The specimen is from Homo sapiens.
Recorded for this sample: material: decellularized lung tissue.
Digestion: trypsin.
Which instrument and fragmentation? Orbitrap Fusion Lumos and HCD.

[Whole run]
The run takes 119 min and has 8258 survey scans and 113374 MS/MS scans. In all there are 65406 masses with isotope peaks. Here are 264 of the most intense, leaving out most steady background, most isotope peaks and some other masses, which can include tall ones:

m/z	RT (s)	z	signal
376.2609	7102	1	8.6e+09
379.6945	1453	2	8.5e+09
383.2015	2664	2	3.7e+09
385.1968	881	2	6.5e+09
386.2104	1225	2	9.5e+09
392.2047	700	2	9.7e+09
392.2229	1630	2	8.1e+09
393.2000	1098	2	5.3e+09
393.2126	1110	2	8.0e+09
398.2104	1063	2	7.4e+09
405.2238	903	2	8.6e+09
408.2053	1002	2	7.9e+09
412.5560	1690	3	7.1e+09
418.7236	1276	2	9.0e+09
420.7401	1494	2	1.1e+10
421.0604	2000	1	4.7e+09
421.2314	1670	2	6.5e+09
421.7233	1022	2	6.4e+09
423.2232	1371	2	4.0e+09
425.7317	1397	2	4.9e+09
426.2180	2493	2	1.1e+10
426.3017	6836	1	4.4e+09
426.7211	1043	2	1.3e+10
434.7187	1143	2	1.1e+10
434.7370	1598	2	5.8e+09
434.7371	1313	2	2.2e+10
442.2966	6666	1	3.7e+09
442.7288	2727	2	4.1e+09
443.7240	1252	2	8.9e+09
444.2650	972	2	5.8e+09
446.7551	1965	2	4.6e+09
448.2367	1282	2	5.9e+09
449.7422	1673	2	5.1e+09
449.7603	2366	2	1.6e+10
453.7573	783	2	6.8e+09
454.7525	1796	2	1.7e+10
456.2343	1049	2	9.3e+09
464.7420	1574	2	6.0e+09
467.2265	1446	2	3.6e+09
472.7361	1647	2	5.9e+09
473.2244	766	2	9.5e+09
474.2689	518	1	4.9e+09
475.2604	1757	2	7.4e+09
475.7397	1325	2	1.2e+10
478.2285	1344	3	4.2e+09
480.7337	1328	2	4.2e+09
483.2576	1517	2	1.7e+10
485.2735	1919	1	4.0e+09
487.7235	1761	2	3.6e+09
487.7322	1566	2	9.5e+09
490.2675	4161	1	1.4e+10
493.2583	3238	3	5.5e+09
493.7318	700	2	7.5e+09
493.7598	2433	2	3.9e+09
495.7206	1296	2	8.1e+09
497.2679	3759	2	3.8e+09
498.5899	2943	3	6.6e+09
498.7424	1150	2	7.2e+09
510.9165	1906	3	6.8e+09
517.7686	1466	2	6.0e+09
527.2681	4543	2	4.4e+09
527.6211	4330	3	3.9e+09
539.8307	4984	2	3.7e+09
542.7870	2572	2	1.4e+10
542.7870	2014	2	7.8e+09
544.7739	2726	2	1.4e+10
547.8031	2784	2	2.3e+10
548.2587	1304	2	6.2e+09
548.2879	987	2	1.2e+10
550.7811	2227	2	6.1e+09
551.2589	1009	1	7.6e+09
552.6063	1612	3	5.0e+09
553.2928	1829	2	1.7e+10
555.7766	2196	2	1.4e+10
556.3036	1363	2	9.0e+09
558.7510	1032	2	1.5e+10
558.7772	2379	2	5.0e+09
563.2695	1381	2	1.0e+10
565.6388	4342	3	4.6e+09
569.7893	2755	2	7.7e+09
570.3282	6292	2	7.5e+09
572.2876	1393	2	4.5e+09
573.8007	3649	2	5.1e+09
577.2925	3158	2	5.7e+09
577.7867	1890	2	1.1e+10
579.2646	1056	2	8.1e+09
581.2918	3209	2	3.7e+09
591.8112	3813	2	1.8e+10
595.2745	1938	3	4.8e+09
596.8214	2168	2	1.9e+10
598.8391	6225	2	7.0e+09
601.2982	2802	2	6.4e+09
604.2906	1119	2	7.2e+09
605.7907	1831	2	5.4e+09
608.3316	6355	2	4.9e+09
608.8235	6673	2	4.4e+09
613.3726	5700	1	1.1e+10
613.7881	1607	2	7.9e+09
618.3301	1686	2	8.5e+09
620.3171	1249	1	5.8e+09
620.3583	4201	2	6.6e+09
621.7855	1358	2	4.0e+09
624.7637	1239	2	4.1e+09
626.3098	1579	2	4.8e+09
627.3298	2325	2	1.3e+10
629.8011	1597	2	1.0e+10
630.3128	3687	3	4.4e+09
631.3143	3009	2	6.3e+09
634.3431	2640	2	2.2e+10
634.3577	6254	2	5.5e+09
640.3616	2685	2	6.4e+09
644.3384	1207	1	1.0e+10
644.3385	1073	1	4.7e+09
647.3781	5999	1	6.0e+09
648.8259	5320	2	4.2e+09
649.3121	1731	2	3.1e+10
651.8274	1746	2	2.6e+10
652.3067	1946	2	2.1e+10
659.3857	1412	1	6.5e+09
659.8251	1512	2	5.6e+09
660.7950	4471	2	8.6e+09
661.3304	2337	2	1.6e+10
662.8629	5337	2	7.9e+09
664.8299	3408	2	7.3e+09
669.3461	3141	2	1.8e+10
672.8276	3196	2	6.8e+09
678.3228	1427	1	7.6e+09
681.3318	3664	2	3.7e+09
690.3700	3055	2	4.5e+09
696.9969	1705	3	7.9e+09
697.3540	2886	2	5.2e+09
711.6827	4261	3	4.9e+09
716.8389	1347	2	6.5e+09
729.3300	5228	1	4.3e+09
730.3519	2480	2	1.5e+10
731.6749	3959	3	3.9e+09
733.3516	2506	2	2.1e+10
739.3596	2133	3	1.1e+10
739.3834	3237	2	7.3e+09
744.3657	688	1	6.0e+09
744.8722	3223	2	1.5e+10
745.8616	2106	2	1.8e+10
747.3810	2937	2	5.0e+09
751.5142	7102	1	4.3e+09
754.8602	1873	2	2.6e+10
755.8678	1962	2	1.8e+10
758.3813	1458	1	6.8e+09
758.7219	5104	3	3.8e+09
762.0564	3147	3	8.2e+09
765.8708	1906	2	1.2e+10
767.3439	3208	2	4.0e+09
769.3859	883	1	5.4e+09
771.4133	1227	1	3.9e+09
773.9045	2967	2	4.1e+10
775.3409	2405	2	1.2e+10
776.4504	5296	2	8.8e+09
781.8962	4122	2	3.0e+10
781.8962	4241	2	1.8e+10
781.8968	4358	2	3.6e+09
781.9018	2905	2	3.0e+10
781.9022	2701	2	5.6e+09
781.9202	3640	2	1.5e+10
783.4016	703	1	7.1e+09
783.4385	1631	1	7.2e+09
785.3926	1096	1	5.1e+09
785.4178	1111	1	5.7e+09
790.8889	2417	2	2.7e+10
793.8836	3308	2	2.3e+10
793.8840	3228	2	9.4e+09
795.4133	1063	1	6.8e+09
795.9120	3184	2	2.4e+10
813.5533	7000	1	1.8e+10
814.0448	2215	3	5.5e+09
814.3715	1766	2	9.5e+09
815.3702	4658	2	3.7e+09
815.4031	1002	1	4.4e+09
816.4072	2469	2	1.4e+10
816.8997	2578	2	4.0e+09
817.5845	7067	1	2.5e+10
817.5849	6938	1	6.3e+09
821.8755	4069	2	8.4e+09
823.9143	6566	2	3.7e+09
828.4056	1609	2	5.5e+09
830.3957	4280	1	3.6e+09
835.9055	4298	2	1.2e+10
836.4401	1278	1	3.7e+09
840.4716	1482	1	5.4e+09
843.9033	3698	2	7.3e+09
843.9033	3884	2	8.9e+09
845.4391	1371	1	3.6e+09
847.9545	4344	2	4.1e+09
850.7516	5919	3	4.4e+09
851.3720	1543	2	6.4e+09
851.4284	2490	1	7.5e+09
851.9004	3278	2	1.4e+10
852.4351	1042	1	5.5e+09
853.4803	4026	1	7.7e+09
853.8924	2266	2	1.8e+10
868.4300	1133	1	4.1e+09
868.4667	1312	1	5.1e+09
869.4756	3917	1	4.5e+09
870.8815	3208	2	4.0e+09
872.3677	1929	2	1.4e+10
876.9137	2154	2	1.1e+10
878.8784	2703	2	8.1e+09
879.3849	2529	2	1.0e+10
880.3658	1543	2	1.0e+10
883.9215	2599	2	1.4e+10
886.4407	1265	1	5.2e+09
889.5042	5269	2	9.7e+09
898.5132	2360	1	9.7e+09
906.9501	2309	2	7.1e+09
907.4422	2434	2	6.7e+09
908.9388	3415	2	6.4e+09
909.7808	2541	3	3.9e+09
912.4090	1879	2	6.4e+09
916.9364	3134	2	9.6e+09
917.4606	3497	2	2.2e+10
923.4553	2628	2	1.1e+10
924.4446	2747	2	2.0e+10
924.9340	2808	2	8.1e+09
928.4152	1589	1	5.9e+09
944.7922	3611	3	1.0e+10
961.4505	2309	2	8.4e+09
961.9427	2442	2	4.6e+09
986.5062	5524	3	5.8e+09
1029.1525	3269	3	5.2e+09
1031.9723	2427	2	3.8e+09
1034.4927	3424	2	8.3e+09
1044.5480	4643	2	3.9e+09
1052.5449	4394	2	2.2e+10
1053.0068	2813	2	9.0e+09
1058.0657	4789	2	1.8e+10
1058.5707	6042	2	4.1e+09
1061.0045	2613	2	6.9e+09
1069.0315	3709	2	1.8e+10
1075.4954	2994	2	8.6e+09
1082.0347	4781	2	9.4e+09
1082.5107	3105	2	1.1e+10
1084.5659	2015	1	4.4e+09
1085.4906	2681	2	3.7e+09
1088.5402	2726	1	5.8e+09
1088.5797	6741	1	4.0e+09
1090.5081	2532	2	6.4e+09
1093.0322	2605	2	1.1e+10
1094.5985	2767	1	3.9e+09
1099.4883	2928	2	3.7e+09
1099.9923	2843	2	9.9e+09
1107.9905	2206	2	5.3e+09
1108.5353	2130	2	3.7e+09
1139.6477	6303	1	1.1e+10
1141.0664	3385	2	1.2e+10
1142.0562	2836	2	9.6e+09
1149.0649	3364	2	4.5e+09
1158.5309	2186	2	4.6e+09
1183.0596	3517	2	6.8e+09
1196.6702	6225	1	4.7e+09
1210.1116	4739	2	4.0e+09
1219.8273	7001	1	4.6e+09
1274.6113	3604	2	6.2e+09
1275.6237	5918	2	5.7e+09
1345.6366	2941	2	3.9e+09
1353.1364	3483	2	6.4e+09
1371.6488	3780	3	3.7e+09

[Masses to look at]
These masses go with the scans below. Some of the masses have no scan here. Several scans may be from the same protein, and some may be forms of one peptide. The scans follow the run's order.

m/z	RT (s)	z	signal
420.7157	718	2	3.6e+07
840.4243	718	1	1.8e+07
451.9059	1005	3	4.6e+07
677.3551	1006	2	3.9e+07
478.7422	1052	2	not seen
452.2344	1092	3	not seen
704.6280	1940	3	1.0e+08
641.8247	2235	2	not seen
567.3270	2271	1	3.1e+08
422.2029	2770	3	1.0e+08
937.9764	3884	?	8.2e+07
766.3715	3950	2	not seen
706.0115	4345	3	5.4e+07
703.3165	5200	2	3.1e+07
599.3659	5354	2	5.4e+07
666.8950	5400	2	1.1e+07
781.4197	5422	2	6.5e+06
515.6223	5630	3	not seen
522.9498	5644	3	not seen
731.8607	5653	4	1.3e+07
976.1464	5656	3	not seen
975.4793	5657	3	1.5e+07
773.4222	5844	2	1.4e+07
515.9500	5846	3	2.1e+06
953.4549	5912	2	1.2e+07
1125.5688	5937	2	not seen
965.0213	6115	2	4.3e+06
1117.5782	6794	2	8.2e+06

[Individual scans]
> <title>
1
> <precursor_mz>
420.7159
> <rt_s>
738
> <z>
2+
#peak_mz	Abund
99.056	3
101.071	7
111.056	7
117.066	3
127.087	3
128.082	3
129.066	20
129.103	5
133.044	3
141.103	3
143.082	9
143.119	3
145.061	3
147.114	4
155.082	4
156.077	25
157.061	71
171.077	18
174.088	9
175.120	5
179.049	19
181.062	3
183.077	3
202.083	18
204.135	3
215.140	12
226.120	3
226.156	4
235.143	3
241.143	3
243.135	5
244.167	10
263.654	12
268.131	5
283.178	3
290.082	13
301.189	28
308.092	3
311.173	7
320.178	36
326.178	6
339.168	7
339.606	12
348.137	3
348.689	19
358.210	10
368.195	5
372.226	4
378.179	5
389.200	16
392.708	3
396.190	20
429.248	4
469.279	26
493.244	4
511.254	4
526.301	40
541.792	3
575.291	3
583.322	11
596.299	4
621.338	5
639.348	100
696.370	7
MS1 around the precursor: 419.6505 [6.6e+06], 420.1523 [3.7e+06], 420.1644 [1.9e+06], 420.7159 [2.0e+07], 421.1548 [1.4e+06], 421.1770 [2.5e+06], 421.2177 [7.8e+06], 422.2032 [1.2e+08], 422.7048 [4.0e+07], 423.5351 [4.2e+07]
Proposed peptide: QEGPGQPK
Reliability: 90%
Explained peaks:
ion	m/z
y1 +K	147.114
y2 +P	244.167
y3 +Q	372.226
y4 +G	429.248
y5 +P	526.301
y5++	263.654
y6 +G	583.322
y1-H2O	129.103
y2-H2O	226.156
a1	101.071

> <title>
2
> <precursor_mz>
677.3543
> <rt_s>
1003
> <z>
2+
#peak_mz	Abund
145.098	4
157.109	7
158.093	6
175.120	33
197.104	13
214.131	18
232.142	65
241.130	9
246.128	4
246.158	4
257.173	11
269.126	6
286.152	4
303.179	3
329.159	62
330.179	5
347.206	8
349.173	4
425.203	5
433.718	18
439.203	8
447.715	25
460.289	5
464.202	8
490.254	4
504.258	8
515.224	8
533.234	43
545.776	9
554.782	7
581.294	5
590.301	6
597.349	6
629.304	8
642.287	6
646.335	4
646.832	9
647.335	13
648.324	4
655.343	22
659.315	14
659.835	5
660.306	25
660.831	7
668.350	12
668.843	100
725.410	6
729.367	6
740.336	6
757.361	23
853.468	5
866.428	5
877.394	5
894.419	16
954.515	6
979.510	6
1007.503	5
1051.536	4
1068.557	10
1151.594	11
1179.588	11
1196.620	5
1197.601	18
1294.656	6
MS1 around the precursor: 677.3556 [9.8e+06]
Proposed peptide: RENTQQHITAR
Reliability: 99%
Explained peaks:
ion	m/z
y1 +R	175.120
y2 +A	246.158
y3 +T	347.206
y4 +I	460.289
y5 +H	597.349
y6 +Q	725.410
y7 +Q	853.468
y8 +T	954.515
y9 +N	1068.557
y10 +E	1197.601
b2 +RE	286.152
b5 +NTQ	629.304
b6 +Q	757.361
b7 +H	894.419
b7++	447.715
b8 +I	1007.503
b8++	504.258
b9++ +T	554.782
b10 +A	1179.588
b10++	590.301
y1-H2O	157.109
y1-NH3	158.093
y3-NH3	330.179
y9-NH3	1051.536
b2-NH3	269.126
b6-NH3	740.336
b7-NH3	877.394
b7-NH3++	439.203
b9-H2O++	545.776
b10-H2O++	581.294
a6	729.367
a7	866.428
a8	979.510
a10	1151.594
parent-H2O++	668.350
parent-NH3++	668.843

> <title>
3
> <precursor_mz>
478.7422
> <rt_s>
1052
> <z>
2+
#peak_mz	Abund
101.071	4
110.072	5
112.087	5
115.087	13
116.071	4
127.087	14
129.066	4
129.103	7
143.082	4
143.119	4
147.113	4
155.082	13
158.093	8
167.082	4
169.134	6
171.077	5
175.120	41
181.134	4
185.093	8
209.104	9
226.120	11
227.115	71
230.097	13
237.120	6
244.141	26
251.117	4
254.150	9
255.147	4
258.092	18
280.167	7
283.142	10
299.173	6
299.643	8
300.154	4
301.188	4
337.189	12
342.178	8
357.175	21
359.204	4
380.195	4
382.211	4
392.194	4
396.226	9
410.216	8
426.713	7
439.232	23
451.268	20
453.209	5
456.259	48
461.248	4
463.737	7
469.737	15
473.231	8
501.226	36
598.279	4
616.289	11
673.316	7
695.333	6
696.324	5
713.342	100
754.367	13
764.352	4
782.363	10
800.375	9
Proposed peptide: SRPC[Carbamidomethyl]PPSR
Reliability: 99%
Explained peaks:
ion	m/z
y1 +R	175.120
y3 +PS	359.204
y4 +P	456.259
y5 +C[Carbamidomethyl]	616.289
y6 +P	713.342
y6++	357.175
b2 +SR	244.141
b4 +PC[Carbamidomethyl]	501.226
b4++	251.117
b5 +P	598.279
b5++	299.643
b6 +P	695.333
b7 +S	782.363
y1-NH3	158.093
y3-NH3	342.178
y4-NH3	439.232
y7-NH3++	426.713
b2-NH3	227.115
b7-H2O	764.352
a4	473.231
a7	754.367
parent-H2O++	469.737
PS-H2O internal	167.082
PS internal	185.093
PC[Carbamidomethyl]-CO internal	230.097
PC[Carbamidomethyl] internal	258.092
imm R-NH3	112.087

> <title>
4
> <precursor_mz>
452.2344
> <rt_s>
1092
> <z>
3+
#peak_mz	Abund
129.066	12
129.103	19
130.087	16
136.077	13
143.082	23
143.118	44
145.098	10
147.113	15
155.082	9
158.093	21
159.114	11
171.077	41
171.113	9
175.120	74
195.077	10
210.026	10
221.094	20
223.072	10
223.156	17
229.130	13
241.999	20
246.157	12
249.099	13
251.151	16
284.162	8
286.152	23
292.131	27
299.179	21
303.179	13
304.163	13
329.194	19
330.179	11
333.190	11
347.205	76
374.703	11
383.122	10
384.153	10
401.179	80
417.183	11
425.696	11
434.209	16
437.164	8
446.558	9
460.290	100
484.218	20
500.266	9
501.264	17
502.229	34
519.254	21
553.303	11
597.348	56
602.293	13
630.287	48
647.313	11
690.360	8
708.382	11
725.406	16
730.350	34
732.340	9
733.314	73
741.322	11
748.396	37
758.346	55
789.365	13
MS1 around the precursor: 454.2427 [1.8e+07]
Compared with scan 2, this peptide measures about 0.99 Da heavier. The peaks in common include that scan's b2, y1, y2, y3, y4, y5 and y6. Moved by the same mass: scan 2's b5 to 630.287, b6 to 758.346.
Proposed peptide: REN[Deamidated]TQQHITAR
Reliability: 99%
Explained peaks:
ion	m/z
y1 +R	175.120
y2 +A	246.157
y3 +T	347.205
y4 +I	460.290
y5 +H	597.348
y5++	299.179
y6 +Q	725.406
b2 +RE	286.152
b3 +N[Deamidated]	401.179
b4 +T	502.229
b5 +Q	630.287
b6 +Q	758.346
y1-NH3	158.093
y2-NH3	229.130
y3-H2O	329.194
y3-NH3	330.179
y6-NH3	708.382
b3-NH3	384.153
b4-H2O	484.218
b6-NH3	741.322
a5	602.293
a6	730.350
parent-NH3+++	446.558
HI-CO internal	223.156
HI internal	251.151

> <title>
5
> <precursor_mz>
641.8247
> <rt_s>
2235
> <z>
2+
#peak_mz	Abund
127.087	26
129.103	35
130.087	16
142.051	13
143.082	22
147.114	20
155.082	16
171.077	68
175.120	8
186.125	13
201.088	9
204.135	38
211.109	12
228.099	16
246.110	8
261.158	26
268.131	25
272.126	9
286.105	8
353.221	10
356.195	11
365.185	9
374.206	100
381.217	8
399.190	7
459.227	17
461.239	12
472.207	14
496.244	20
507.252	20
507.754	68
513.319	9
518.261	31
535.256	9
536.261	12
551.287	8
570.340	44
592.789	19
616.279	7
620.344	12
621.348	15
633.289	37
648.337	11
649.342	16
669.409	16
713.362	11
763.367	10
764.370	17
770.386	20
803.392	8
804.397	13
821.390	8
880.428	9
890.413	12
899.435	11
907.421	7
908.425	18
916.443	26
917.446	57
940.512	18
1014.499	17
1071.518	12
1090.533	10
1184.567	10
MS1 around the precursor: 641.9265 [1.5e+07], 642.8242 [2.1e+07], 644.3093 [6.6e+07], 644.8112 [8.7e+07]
Proposed peptide: AEAAGLGPSPEQR
Reliability: 90%
Explained peaks:
ion	m/z
y1 +R	175.120
y6	713.362
y7 +G	770.386
b2 +AE	201.088
b3 +A	272.126
b12-H2O	1090.533

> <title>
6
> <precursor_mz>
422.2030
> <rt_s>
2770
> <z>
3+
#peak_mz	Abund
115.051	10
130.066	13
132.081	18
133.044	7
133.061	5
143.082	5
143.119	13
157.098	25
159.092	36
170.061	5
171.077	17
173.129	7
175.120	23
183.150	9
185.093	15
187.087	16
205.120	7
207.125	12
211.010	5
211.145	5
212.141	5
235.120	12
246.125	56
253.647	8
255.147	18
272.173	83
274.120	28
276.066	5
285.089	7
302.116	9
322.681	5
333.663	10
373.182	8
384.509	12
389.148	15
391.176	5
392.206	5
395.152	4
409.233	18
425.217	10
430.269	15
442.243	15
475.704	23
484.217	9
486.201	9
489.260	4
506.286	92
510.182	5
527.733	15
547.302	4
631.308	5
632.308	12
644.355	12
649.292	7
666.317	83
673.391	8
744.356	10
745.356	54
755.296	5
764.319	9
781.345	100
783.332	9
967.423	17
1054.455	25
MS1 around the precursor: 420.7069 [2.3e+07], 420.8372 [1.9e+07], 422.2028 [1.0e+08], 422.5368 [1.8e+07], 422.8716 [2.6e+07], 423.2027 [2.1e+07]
Proposed peptide: LPSWDC[Carbamidomethyl]PHPR
Reliability: 99%
Explained peaks:
ion	m/z
y1 +R	175.120
y2 +P	272.173
y3 +H	409.233
y3++	205.120
y4 +P	506.286
y4++	253.647
y5 +C[Carbamidomethyl]	666.317
y5++	333.663
y6 +D	781.345
y6++	391.176
y7 +W	967.423
y7++	484.217
y8 +S	1054.455
y8++	527.733
y9+++ +P	384.509
b2 +LP	211.145
y2-NH3	255.147
y3-NH3	392.206
y4-NH3	489.260
y5-NH3	649.292
y6-NH3	764.319
y7-NH3++	475.704
a2	183.150
PS-CO internal	157.098
PS internal	185.093
PH-CO internal	207.125
PH internal	235.120
SW-CO internal	246.125
SW internal	274.120
DC[Carbamidomethyl] internal	276.066
WD internal	302.116
SWD internal	389.148
C[Carbamidomethyl]PH internal	395.152
PSWD internal	486.201
DC[Carbamidomethyl]PH internal	510.182
imm C(cam)	133.044
imm W	159.092

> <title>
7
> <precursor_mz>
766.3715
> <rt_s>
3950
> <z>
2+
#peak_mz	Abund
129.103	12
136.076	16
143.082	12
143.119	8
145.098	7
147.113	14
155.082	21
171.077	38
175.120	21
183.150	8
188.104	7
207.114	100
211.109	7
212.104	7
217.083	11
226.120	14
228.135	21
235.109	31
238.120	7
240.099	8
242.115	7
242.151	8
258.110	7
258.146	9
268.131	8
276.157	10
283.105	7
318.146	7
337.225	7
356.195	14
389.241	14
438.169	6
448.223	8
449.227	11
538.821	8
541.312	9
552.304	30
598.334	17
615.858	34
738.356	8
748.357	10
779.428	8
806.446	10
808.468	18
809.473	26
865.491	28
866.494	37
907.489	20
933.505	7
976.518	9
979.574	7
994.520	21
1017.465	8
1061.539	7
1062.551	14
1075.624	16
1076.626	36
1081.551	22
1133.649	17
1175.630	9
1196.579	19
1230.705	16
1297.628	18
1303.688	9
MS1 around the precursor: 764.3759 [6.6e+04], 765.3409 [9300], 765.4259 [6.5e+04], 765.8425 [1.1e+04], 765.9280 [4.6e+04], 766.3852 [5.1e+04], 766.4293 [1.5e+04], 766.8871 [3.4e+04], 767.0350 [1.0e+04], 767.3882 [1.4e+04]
Proposed peptide: SFTDSSGANIYLEK
Reliability: 99%
Explained peaks:
ion	m/z
y1 +K	147.113
y2 +E	276.157
y3 +L	389.241
y4 +Y	552.304
y6 +NI	779.428
y8 +GA	907.489
y9 +S	994.520
y10 +S	1081.551
y11 +D	1196.579
y12 +T	1297.628
b2 +SF	235.109
y1-H2O	129.103
y2-H2O	258.146
y9-H2O	976.518
b3-H2O	318.146
a2	207.114
GANI internal	356.195
imm Y	136.076

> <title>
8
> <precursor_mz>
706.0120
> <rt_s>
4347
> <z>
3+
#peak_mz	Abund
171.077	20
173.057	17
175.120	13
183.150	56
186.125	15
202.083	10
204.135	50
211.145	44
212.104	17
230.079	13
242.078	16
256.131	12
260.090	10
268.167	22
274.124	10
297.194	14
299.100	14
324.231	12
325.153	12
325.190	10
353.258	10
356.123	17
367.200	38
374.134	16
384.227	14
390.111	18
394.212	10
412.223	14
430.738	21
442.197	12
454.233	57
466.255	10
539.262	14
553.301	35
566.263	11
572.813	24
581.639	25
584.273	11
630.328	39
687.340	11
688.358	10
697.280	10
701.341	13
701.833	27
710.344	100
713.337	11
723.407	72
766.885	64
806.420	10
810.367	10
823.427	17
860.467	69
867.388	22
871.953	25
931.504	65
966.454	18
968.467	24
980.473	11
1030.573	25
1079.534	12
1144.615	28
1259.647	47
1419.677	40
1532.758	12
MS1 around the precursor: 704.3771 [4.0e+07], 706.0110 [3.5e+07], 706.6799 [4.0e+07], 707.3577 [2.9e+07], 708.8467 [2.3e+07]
Proposed peptide: GDSGGPLLC[Carbamidomethyl]N[Deamidated]NVAHGIVSYGK
Reliability: 98%
Explained peaks:
ion	m/z
y2 +GK	204.135
y3 +Y	367.200
y4 +S	454.233
y5 +V	553.301
y7 +GI	723.407
y8 +H	860.467
y8++	430.738
y9 +A	931.504
y9++	466.255
y10 +V	1030.573
y11 +N	1144.615
y11++	572.813
y12 +N[Deamidated]	1259.647
y12++	630.328
y13 +C[Carbamidomethyl]	1419.677
y13++	710.344
y14 +L	1532.758
y14++	766.885
y15++ +L	823.427
y16++ +P	871.953
b2 +GD	173.057
b3 +S	260.090
b5 +GG	374.134
b7 +PL	584.273
y2-H2O	186.125
y13-H2O++	701.341
y13-NH3++	701.833
b3-H2O	242.078
b4-H2O	299.100
b5-H2O	356.123
b7-H2O	566.263
PL-CO internal	183.150
SGG internal	202.083
PL internal	211.145
GGP internal	212.104
N[Deamidated]N internal	230.079
GPL internal	268.167
LC[Carbamidomethyl] internal	274.124
PLL internal	324.231
GGPL internal	325.190
C[Carbamidomethyl]N[Deamidated]N internal	390.111
PLLC[Carbamidomethyl]N[Deamidated]N internal	713.337

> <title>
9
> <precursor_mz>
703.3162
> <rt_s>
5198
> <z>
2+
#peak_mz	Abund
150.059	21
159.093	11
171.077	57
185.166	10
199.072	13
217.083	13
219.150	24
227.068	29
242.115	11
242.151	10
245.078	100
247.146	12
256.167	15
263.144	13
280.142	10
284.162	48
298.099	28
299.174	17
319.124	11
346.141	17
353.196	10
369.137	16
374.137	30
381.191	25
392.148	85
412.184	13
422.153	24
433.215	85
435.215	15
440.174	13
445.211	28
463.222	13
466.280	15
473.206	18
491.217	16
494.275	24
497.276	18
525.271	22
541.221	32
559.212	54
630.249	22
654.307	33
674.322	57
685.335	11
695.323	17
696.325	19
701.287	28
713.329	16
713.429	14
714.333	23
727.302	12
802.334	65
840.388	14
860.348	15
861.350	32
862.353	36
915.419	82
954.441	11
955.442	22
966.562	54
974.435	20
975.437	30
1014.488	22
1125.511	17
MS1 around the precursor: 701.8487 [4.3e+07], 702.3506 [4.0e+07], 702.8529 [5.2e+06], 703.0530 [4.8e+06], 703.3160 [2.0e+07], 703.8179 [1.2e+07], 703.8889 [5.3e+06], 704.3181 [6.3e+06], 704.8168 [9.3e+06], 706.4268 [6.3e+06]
Proposed peptide: EDFVLTAAHC[Carbamidomethyl]WG
Reliability: 99%
Explained peaks:
ion	m/z
y3 +C[Carbamidomethyl]WG	422.153
y4 +H	559.212
y5 +A	630.249
y6 +A	701.287
y7 +T	802.334
y8 +L	915.419
y9 +V	1014.488
b2 +ED	245.078
b3 +F	392.148
b4 +V	491.217
b2-H2O	227.068
b3-H2O	374.137
b4-H2O	473.206
a2	217.083
a4	463.222
AAH internal	280.142
AHC[Carbamidomethyl] internal	369.137
TAAH internal	381.191
AAHC[Carbamidomethyl] internal	440.174
imm W	159.093

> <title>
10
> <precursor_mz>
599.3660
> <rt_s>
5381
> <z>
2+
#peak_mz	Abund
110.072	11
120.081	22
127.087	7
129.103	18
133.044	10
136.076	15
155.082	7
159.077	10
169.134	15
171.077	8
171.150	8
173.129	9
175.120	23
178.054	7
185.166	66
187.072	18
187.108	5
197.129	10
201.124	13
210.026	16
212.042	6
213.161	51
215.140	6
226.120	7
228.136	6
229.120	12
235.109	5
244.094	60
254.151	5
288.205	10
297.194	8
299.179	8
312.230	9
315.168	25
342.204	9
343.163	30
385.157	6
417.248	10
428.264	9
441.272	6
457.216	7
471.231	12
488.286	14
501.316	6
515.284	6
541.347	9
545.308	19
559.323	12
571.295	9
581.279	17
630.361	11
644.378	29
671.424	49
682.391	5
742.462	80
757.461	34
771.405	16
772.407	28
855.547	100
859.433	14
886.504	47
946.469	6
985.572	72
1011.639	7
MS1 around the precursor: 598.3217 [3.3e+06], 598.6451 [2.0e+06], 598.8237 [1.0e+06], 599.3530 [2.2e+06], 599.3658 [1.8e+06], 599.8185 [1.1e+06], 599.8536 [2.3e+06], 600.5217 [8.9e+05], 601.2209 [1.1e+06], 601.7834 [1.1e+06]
Proposed peptide: LVVELVQELR
Reliability: 99%
Explained peaks:
ion	m/z
y1 +R	175.120
y2 +L	288.205
y3 +E	417.248
y4 +Q	545.308
y5 +V	644.378
y6 +L	757.461
y7 +E	886.504
y8 +V	985.572
b2 +LV	213.161
b3 +V	312.230
b4 +E	441.272
a2	185.166
VEL internal	342.204
Further peaks fit a co-eluting peptide: DAGVIAGLNVLR, 2+, precursor 599.35. Ions: b2 187.072, b3 244.094, b4 343.163, y4 501.316, y6 671.424, y7 742.462, y8 855.547, y10 1011.639

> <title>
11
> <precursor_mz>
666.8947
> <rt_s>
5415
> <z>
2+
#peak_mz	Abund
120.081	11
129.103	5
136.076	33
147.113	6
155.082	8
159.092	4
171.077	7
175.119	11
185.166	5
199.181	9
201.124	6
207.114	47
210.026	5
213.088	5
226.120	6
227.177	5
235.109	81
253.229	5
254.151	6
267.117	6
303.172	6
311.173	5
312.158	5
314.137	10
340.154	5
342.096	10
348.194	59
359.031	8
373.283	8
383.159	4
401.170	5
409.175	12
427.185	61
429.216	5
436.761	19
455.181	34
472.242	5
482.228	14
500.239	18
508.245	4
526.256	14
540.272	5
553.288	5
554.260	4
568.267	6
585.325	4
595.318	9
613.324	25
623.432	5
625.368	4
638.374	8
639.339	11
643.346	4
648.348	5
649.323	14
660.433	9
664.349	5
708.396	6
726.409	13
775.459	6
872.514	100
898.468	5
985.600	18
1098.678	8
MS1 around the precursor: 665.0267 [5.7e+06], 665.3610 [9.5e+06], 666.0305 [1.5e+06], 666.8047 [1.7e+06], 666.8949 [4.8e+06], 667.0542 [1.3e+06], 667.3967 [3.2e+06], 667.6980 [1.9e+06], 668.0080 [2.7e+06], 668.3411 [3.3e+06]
Proposed peptide: AYLLPN[Deamidated]TSVIIK
Reliability: 99%
Explained peaks:
ion	m/z
y1 +K	147.113
y3 +II	373.283
y6 +TSV	660.433
y7 +N[Deamidated]	775.459
y8 +P	872.514
y8++	436.761
y9 +L	985.600
y10 +L	1098.678
b2 +AY	235.109
b3 +L	348.194
y1-H2O	129.103
a2	207.114
LL-CO internal	199.181
PN[Deamidated] internal	213.088
LL internal	227.177
PN[Deamidated]T internal	314.137
PN[Deamidated]TS internal	401.170
PN[Deamidated]TSV internal	500.239
PN[Deamidated]TSVI internal	613.324
imm Y	136.076

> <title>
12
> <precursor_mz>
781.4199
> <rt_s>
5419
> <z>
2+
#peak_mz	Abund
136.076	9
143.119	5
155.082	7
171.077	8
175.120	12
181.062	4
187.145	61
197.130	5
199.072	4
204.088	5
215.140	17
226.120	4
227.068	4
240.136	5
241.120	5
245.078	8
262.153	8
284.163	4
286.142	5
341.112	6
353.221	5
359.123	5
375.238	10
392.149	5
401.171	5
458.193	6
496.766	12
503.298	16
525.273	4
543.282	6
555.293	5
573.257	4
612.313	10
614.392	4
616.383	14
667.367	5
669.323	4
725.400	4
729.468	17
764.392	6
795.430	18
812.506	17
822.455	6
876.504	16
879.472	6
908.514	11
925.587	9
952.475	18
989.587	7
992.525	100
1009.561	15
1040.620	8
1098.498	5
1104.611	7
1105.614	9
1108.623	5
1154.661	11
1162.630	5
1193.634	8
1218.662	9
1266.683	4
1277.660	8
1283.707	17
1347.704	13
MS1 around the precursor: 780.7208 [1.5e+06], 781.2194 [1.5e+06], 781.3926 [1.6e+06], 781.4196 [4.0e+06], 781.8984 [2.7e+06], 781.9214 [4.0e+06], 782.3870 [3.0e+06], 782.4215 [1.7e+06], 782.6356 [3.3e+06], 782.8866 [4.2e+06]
Proposed peptide: TIQ[Deamidated]NDIM[Oxidation]LLQLSR
Reliability: 90%
Alternatives: TIQN[Deamidated]DIM[Oxidation]LLQLSR, probability 10%
The doubt is over which residue is modified.
Explained peaks under the best match:
ion	m/z
y1 +R	175.120
y2 +S	262.153
y3 +L	375.238
y4 +Q	503.298
y5 +L	616.383
y6 +L	729.468
y7 +M[Oxidation]	876.504
y8 +I	989.587
y9 +D	1104.611
y10 +N	1218.662
y11 +Q[Deamidated]	1347.704
b2 +TI	215.140
b5 +Q[Deamidated]ND	573.257
y7-CH4SO	812.506
y8-CH4SO	925.587
y9-CH4SO	1040.620
y10-CH4SO	1154.661
y11-CH4SO	1283.707
b2-H2O	197.130
a2	187.145
Q[Deamidated]ND internal	359.123
y9 isotope	1105.614

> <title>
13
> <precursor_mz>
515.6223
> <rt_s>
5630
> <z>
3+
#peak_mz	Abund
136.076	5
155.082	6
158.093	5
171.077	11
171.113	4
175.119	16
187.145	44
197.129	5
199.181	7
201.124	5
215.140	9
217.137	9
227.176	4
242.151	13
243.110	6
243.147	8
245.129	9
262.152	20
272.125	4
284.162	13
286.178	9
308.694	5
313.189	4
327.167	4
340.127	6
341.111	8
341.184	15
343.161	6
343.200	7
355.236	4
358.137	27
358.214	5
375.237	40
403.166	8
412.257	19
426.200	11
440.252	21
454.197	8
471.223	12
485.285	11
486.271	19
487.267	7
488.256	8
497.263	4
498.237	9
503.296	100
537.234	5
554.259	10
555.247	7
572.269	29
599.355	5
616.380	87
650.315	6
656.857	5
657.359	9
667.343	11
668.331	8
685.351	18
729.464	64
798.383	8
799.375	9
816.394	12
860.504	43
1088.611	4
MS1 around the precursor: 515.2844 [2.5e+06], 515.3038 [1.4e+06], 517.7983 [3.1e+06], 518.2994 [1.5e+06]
Against scan 12, the neutral mass is about 16.98 Da lighter. Recurring here: scan 12's b2, y1, y2, y3, y4, y5 and y6.
Proposed peptide: TIQNDIMLLQLSR
Reliability: 99%
Explained peaks:
ion	m/z
y1 +R	175.119
y2 +S	262.152
y3 +L	375.237
y4 +Q	503.296
y5 +L	616.380
y5++	308.694
y6 +L	729.464
y7 +M	860.504
y9 +DI	1088.611
b2 +TI	215.140
b3 +Q	343.200
b5 +ND	572.269
b6 +I	685.351
b7 +M	816.394
y1-NH3	158.093
y2-NH3	245.129
y4-H2O	485.285
y4-NH3	486.271
y4-H2O++	243.147
y5-NH3	599.355
y11-H2O++	656.857
b2-H2O	197.129
b5-H2O	554.259
b5-NH3	555.247
b6-H2O	667.343
b6-NH3	668.331
b7-H2O	798.383
b7-NH3	799.375
a2	187.145
a6	657.359
LL-CO internal	199.181
LS internal	201.124
LL internal	227.176
IQ internal	242.151
QN internal	243.110
NDI internal	343.161
LLQ internal	355.236
QND internal	358.137
IML internal	358.214
IQND internal	471.223

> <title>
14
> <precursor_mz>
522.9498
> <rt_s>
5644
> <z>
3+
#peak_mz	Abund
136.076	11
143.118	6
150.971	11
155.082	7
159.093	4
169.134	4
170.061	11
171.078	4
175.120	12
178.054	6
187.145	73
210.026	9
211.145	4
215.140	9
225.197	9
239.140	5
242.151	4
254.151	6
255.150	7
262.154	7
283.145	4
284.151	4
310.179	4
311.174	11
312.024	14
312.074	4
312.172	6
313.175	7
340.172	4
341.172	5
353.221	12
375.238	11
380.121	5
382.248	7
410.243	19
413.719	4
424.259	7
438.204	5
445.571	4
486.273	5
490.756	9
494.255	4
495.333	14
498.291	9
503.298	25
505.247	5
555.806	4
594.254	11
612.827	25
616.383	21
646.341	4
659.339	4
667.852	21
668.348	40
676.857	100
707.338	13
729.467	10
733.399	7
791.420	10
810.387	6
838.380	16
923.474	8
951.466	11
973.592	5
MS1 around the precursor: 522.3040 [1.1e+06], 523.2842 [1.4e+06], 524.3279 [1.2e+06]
Relative to scan 13, this peptide measures about 21.98 Da heavier. Shared peaks include scan 13's b2, y1, y2, y3, y4, y5 and y6. Shifted by that mass: that scan's b5 to 594.254, b6 to 707.338, b7 to 838.380.
Proposed peptide: TIQNDIMLLQLSR and a sodium ion in place of a proton (+21.982 Da), position not fixed by the fragments
Reliability: 90%
Explained peaks:
ion	m/z
y1 +R	175.120
y2 +S	262.154
y3 +L	375.238
y4 +Q	503.298
y5 +L	616.383
y6 +L	729.467
y8 +IM	973.592
y9++ +D[Cation:Na]	555.806
y10++ +N	612.827
y11++ +Q	676.857
y12++ +I	733.399
b2 +TI	215.140
b5 +QND[Cation:Na]	594.254
b6 +I	707.338
b7 +M	838.380
b8 +L	951.466
y4-NH3	486.273
y11-H2O++	667.852
y11-NH3++	668.348
a2	187.145
a7	810.387
a8	923.474
IQ internal	242.151
QND[Cation:Na] internal	380.121

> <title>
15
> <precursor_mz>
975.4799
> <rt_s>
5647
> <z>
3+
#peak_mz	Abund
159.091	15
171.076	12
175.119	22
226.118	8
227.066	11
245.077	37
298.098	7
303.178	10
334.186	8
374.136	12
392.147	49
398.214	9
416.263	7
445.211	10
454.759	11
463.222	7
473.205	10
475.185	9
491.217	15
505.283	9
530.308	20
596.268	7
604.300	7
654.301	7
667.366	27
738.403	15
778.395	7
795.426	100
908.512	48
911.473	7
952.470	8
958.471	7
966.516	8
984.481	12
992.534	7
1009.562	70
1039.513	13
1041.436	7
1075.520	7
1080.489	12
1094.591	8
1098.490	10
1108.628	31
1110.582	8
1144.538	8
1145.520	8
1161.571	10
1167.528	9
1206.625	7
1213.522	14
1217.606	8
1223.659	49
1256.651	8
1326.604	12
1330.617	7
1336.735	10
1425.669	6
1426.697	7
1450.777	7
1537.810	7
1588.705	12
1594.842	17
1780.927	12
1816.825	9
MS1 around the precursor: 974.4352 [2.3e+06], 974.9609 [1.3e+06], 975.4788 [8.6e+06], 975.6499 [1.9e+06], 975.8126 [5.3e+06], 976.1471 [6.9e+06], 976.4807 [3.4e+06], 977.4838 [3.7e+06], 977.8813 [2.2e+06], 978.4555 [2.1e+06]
Against scan 9, this peptide measures about 1518.80 Da heavier. Shared peaks include scan 9's b2, b3 and b4.
Proposed peptide: EDFVLTAAHC[Carbamidomethyl]WGSNIN[Deamidated]VTLGAHNIQR
Reliability: 99%
Explained peaks:
ion	m/z
y1 +R	175.119
y2 +Q	303.178
y3 +I	416.263
y4 +N	530.308
y5 +H	667.366
y5++	334.186
y6 +A	738.403
y7 +G	795.426
y7++	398.214
y8 +L	908.512
y8++	454.759
y9 +T	1009.562
y9++	505.283
y10 +V	1108.628
y11 +N[Deamidated]	1223.659
y12 +I	1336.735
y13 +N	1450.777
y14 +S	1537.810
y15 +G	1594.842
y16 +W	1780.927
y18++ +HC[Carbamidomethyl]	1039.513
y22++	1217.606
b2 +ED	245.077
b3 +F	392.147
b4 +V	491.217
b5 +L	604.300
b9	984.481
b14	1588.705
b16 +IN[Deamidated]	1816.825
y7-NH3	778.395
y9-NH3	992.534
y11-NH3	1206.625
b2-H2O	227.066
b3-H2O	374.136
b4-H2O	473.205
a4	463.222
HC[Carbamidomethyl] internal	298.098
imm W	159.091

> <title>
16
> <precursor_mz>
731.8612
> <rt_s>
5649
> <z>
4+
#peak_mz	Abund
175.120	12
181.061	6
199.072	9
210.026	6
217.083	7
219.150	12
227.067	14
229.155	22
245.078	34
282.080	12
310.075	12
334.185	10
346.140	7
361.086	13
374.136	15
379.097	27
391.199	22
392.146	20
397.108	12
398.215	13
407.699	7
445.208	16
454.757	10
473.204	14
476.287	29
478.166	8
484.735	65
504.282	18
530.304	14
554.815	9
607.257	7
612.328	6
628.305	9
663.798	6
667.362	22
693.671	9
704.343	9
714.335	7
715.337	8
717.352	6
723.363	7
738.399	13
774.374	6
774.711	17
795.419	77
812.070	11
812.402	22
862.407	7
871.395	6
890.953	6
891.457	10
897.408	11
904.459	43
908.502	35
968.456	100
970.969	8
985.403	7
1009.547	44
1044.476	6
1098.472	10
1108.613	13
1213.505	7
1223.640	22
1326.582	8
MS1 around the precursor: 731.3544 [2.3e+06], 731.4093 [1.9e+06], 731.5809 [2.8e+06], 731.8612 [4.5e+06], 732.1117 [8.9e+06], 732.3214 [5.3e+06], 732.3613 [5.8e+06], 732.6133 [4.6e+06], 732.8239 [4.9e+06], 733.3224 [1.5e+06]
Same neutral mass as scan 15, at another charge and at about the same time. Recurring here: that scan's y6, y7, y7++, y8, y8++, y9, y10 and y11.
Proposed peptide: EDFVLTAAHC[Carbamidomethyl]WGSNIN[Deamidated]VTLGAHNIQR
Reliability: 98%
Explained peaks:
ion	m/z
y1 +R	175.120
y4 +NIQ	530.304
y5 +H	667.362
y5++	334.185
y6 +A	738.399
y7 +G	795.419
y7++	398.215
y8 +L	908.502
y8++	454.757
y9 +T	1009.547
y10 +V	1108.613
y10++	554.815
y11 +N[Deamidated]	1223.640
y11++	612.328
y16++	890.953
y17++ +C[Carbamidomethyl]	970.969
y21+++	774.374
y22+++ +L	812.070
b2 +ED	245.078
b3 +F	392.146
b2-H2O	227.067
b3-H2O	374.136
b4-H2O	473.204
a2	217.083
y21+++ isotope	774.711
y22+++ isotope	812.402
y16++ isotope	891.457

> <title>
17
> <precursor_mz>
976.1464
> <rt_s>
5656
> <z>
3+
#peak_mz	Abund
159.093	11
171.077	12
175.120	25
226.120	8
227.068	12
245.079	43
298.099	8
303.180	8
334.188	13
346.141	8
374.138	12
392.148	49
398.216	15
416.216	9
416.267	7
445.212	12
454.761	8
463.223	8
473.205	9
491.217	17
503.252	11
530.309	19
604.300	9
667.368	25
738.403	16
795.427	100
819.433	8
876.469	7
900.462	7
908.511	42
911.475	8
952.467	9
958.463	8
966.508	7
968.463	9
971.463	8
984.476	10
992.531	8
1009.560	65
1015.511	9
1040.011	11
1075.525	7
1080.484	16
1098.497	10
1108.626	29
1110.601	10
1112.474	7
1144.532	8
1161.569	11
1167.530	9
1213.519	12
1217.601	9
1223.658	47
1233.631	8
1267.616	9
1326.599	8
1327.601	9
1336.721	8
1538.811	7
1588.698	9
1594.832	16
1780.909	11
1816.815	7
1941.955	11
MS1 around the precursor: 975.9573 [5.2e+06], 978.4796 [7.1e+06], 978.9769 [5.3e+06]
Proposed peptide: EDFVLTAAHC[Carbamidomethyl]WGSNIN[Deamidated]VTLGAHNIQR isolated at M+2
Reliability: 90%
Explained peaks:
ion	m/z
y1 +R	175.120
y2 +Q	303.180
y3 +I	416.267
y4 +N	530.309
y5 +H	667.368
y5++	334.188
y6 +A	738.403
y7 +G	795.427
y7++	398.216
y8 +L	908.511
y8++	454.761
y9 +T	1009.560
y10 +V	1108.626
y11 +N[Deamidated]	1223.658
y15	1594.832
y16 +W	1780.909
y22++	1217.601
b2 +ED	245.079
b3 +F	392.148
b4 +V	491.217
b5 +L	604.300
b9	984.476
b10 +C[Carbamidomethyl]	1144.532
b14	1588.698
b16 +IN[Deamidated]	1816.815
y9-NH3	992.531
b2-H2O	227.068
b3-H2O	374.138
b4-H2O	473.205
a4	463.223
HC[Carbamidomethyl] internal	298.099
imm W	159.093

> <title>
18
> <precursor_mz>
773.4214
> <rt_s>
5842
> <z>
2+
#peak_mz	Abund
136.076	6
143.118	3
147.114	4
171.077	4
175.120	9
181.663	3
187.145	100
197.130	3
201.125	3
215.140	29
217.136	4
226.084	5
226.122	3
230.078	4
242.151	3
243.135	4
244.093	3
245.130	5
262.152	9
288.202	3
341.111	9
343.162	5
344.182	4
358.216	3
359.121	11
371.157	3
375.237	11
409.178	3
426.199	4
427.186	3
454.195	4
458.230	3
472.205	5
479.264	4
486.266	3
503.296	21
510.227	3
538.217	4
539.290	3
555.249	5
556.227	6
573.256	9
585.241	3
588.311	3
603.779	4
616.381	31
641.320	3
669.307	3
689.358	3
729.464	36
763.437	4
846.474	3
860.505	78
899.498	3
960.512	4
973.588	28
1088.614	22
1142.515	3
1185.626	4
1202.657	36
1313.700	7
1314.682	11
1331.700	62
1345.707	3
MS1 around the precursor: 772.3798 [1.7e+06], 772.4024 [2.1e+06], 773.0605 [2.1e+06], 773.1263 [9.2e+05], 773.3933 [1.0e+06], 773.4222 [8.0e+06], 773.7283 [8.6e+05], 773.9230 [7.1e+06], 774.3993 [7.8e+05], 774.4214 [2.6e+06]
Compared with scan 13, the neutral mass is about 0.98 Da heavier. The peaks in common include scan 13's y1, y2, y3, y4, y5, y6, y7 and y9. Shifted by that mass: scan 13's b3 to 344.182, b5 to 573.256.
Proposed peptide: TIQ[Deamidated]NDIMLLQLSR
Reliability: 99%
Explained peaks:
ion	m/z
y1 +R	175.120
y2 +S	262.152
y3 +L	375.237
y4 +Q	503.296
y5 +L	616.381
y6 +L	729.464
y7 +M	860.505
y8 +I	973.588
y9 +D	1088.614
y10 +N	1202.657
y11 +Q[Deamidated]	1331.700
b2 +TI	215.140
b3 +Q[Deamidated]	344.182
b4 +N	458.230
b5 +D	573.256
y4-NH3	486.266
y10-NH3	1185.626
y11-H2O	1313.700
y11-NH3	1314.682
b2-H2O	197.130
b5-H2O	555.249
b5-NH3	556.227
b6-NH3	669.307
a2	187.145
LS internal	201.125
IM-CO internal	217.136
ND internal	230.078
LQ internal	242.151
IQ[Deamidated] internal	243.135
Q[Deamidated]N internal	244.093
IM internal	245.130
NDI internal	343.162
IML internal	358.216
Q[Deamidated]ND internal	359.121
IQ[Deamidated]ND internal	472.205

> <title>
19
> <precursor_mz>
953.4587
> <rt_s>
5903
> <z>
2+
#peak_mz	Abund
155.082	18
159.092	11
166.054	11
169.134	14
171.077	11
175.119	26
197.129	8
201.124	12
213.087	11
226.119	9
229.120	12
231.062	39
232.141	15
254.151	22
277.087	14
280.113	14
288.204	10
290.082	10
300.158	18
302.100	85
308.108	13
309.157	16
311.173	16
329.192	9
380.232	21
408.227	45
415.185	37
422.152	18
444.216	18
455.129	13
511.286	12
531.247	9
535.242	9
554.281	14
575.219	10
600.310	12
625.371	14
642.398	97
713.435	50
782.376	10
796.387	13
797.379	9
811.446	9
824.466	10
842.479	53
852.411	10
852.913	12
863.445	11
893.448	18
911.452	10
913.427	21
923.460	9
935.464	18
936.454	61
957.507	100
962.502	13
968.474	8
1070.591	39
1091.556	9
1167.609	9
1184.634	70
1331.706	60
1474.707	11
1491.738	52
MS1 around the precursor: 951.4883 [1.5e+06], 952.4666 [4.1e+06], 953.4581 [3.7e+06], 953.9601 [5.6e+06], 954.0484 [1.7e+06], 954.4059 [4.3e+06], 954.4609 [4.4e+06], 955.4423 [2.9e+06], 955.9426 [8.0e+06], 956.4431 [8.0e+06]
Proposed peptide: DDALC[Carbamidomethyl]FNIDEAPGTVLR
Reliability: 99%
Explained peaks:
ion	m/z
y1 +R	175.119
y2 +L	288.204
y6	642.398
y7 +A	713.435
y8 +E	842.479
y9 +D	957.507
y10 +I	1070.591
y11 +N	1184.634
y12 +F	1331.706
y13 +C[Carbamidomethyl]	1491.738
b2 +DD	231.062
b3 +A	302.100
b4 +L	415.185
b5 +C[Carbamidomethyl]	575.219
y6-NH3	625.371
y8-H2O	824.466
y11-NH3	1167.609
y13-NH3	1474.707
PG internal	155.082
TV internal	201.124
APG internal	226.119
ID internal	229.120
C[Carbamidomethyl]F-CO internal	280.113
DAL internal	300.158
C[Carbamidomethyl]F internal	308.108
C[Carbamidomethyl]FN internal	422.152

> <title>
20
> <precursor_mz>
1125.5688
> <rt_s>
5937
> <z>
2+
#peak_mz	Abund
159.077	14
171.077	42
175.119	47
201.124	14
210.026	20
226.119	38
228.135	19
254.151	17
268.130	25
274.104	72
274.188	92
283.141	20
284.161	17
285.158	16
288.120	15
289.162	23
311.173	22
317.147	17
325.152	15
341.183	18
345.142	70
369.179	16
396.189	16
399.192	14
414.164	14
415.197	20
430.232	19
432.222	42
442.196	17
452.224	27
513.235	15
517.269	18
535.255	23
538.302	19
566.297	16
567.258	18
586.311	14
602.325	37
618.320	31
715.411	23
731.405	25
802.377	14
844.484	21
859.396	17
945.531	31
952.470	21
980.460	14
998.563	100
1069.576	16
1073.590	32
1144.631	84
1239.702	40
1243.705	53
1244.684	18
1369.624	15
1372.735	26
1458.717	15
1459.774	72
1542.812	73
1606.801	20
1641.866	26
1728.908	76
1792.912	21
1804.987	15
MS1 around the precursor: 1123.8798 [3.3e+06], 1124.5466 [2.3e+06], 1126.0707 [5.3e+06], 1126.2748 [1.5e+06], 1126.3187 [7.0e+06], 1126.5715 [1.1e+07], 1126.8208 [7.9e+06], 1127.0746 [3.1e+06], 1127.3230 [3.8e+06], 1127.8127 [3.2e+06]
Proposed peptide: TGDAISVM[Oxidation]SEVAQTLLTQDVR
Reliability: 99%
Explained peaks:
ion	m/z
y1 +R	175.119
y2 +V	274.188
y4 +QD	517.269
y5 +T	618.320
y6 +L	731.405
y7 +L	844.484
y8 +T	945.531
y9 +Q	1073.590
y10 +A	1144.631
y11 +V	1243.705
y12 +E	1372.735
y13 +S	1459.774
y14 +M[Oxidation]	1606.801
y16 +SV	1792.912
b2 +TG	159.077
b3 +D	274.104
b4 +A	345.142
y14-CH4SO	1542.812
y16-CH4SO	1728.908
a4	317.147

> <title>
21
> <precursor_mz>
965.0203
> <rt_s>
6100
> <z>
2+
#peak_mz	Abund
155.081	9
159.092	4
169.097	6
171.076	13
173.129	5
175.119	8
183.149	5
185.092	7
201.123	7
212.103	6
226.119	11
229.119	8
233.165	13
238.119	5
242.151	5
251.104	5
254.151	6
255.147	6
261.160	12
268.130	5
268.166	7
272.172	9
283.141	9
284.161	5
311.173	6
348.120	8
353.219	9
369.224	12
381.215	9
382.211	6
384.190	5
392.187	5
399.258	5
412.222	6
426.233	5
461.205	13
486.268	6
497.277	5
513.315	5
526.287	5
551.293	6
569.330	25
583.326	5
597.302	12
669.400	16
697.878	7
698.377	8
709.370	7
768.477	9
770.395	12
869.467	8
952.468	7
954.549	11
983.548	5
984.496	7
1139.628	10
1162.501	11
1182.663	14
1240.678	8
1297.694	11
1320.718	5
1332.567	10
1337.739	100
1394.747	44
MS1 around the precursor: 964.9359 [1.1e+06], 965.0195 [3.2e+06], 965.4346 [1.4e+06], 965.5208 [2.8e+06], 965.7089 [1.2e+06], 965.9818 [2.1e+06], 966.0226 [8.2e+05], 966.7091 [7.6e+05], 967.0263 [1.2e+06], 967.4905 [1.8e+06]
Proposed peptide: LN[Deamidated]YSLPTGQWVGVQLPR
Reliability: 98%
Explained peaks:
ion	m/z
y1 +R	175.119
y2 +P	272.172
y4 +QL	513.315
y6 +GV	669.400
y7 +V	768.477
y8 +W	954.549
y10 +GQ	1139.628
y11 +T	1240.678
y12 +P	1337.739
b2 +LN[Deamidated]	229.119
b3 +Y	392.187
y2-NH3	255.147
y12-NH3	1320.718
b4-H2O	461.205
a2	201.123
PTGQ internal	384.190
imm W	159.092

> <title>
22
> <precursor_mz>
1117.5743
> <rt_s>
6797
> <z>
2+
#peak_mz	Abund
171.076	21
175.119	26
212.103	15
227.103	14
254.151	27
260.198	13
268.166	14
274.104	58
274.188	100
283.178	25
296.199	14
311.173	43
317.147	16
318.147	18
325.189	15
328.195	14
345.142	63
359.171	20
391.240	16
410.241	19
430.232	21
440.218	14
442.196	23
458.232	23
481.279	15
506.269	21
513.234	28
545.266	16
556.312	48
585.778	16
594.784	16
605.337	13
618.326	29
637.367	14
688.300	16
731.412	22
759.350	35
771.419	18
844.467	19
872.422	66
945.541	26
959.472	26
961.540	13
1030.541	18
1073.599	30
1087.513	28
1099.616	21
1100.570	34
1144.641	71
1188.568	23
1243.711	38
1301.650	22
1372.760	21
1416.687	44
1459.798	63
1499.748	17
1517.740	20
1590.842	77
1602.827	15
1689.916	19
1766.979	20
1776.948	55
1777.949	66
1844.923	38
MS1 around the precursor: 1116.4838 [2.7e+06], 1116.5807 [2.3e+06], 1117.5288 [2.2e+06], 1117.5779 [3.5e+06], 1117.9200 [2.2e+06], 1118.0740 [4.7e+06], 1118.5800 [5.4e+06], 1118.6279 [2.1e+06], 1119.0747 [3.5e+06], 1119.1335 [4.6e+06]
Against scan 20, the neutral mass is about 15.99 Da lighter. Recurring here: scan 20's y5, y6, y8, y9, y10, y11, y12 and y13. Shifted by that mass: that scan's y14 to 1590.842, y16 to 1776.948.
Proposed peptide: TGDAISVMSEVAQTLLTQDVR
Reliability: 99%
Explained peaks:
ion	m/z
y1 +R	175.119
y2 +V	274.188
y5 +TQD	618.326
y6 +L	731.412
y8 +TL	945.541
y9 +Q	1073.599
y10 +A	1144.641
y11 +V	1243.711
y12 +E	1372.760
y13 +S	1459.798
y14 +M	1590.842
y15 +V	1689.916
y16 +S	1776.948
b3 +TGD	274.104
b4 +A	345.142
b5 +I	458.232
b6 +S	545.266
b5-H2O	440.218
a4	317.147
a5	430.232
y16 isotope	1777.949

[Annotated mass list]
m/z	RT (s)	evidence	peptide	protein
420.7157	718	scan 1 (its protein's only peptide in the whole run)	QEGPGQPK	PRKRIP1 (rests on one peptide)
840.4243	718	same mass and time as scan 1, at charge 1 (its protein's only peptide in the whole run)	QEGPGQPK	PRKRIP1 (rests on one peptide)
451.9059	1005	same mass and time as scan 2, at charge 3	RENTQQHITAR	CTSG
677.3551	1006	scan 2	RENTQQHITAR	CTSG
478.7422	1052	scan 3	SRPC[Carbamidomethyl]PPSR	CCN5
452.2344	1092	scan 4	REN[Deamidated]TQQHITAR	CTSG
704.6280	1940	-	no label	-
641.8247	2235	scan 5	AEAAGLGPSPEQR	ALKAL2
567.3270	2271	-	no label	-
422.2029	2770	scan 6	LPSWDC[Carbamidomethyl]PHPR	CCN5
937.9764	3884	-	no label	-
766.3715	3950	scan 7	SFTDSSGANIYLEK	METRNL
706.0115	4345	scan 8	GDSGGPLLC[Carbamidomethyl]N[Deamidated]NVAHGIVSYGK	CTSG
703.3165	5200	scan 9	EDFVLTAAHC[Carbamidomethyl]WG	CTSG
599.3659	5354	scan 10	LVVELVQELR	ALKAL2
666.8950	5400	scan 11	AYLLPN[Deamidated]TSVIIK	ADAMTSL3
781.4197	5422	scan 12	TIQ[Deamidated]NDIM[Oxidation]LLQLSR (site uncertain)	CTSG
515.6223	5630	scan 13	TIQNDIMLLQLSR	CTSG
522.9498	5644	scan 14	TIQNDIMLLQLSR, carrying a sodium ion in place of a proton (+21.982 Da) at an undetermined site	CTSG
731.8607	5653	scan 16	EDFVLTAAHC[Carbamidomethyl]WGSNIN[Deamidated]VTLGAHNIQR	CTSG
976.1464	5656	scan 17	EDFVLTAAHC[Carbamidomethyl]WGSNIN[Deamidated]VTLGAHNIQR isolated at M+2	CTSG
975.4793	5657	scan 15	EDFVLTAAHC[Carbamidomethyl]WGSNIN[Deamidated]VTLGAHNIQR	CTSG
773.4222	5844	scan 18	TIQ[Deamidated]NDIMLLQLSR	CTSG
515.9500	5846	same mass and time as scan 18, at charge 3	TIQ[Deamidated]NDIMLLQLSR	CTSG
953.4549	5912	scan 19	DDALC[Carbamidomethyl]FNIDEAPGTVLR	ITIH3
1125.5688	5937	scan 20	TGDAISVM[Oxidation]SEVAQTLLTQDVR	AGPAT1
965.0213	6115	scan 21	LN[Deamidated]YSLPTGQWVGVQLPR	TNC
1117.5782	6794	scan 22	TGDAISVMSEVAQTLLTQDVR	AGPAT1

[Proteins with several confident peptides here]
- Scans 2, 4, 8, 9, 12, 13, 14, 15, 16, 17 and 18: 5 peptides of Cathepsin G (CTSG, P08311). These scans cover residues 56-92, 104-116 and 199-219 of its 255 residues.
- Scans 3 and 6: 2 peptides of CCN family member 5 (CCN5, O76076). These scans cover residues 140-149 and 234-241 of its 250 residues.
- Scans 5 and 10: 2 peptides of ALK and LTK ligand 2 (ALKAL2, Q6UX46). These scans cover residues 40-49 and 71-83 of its 152 residues.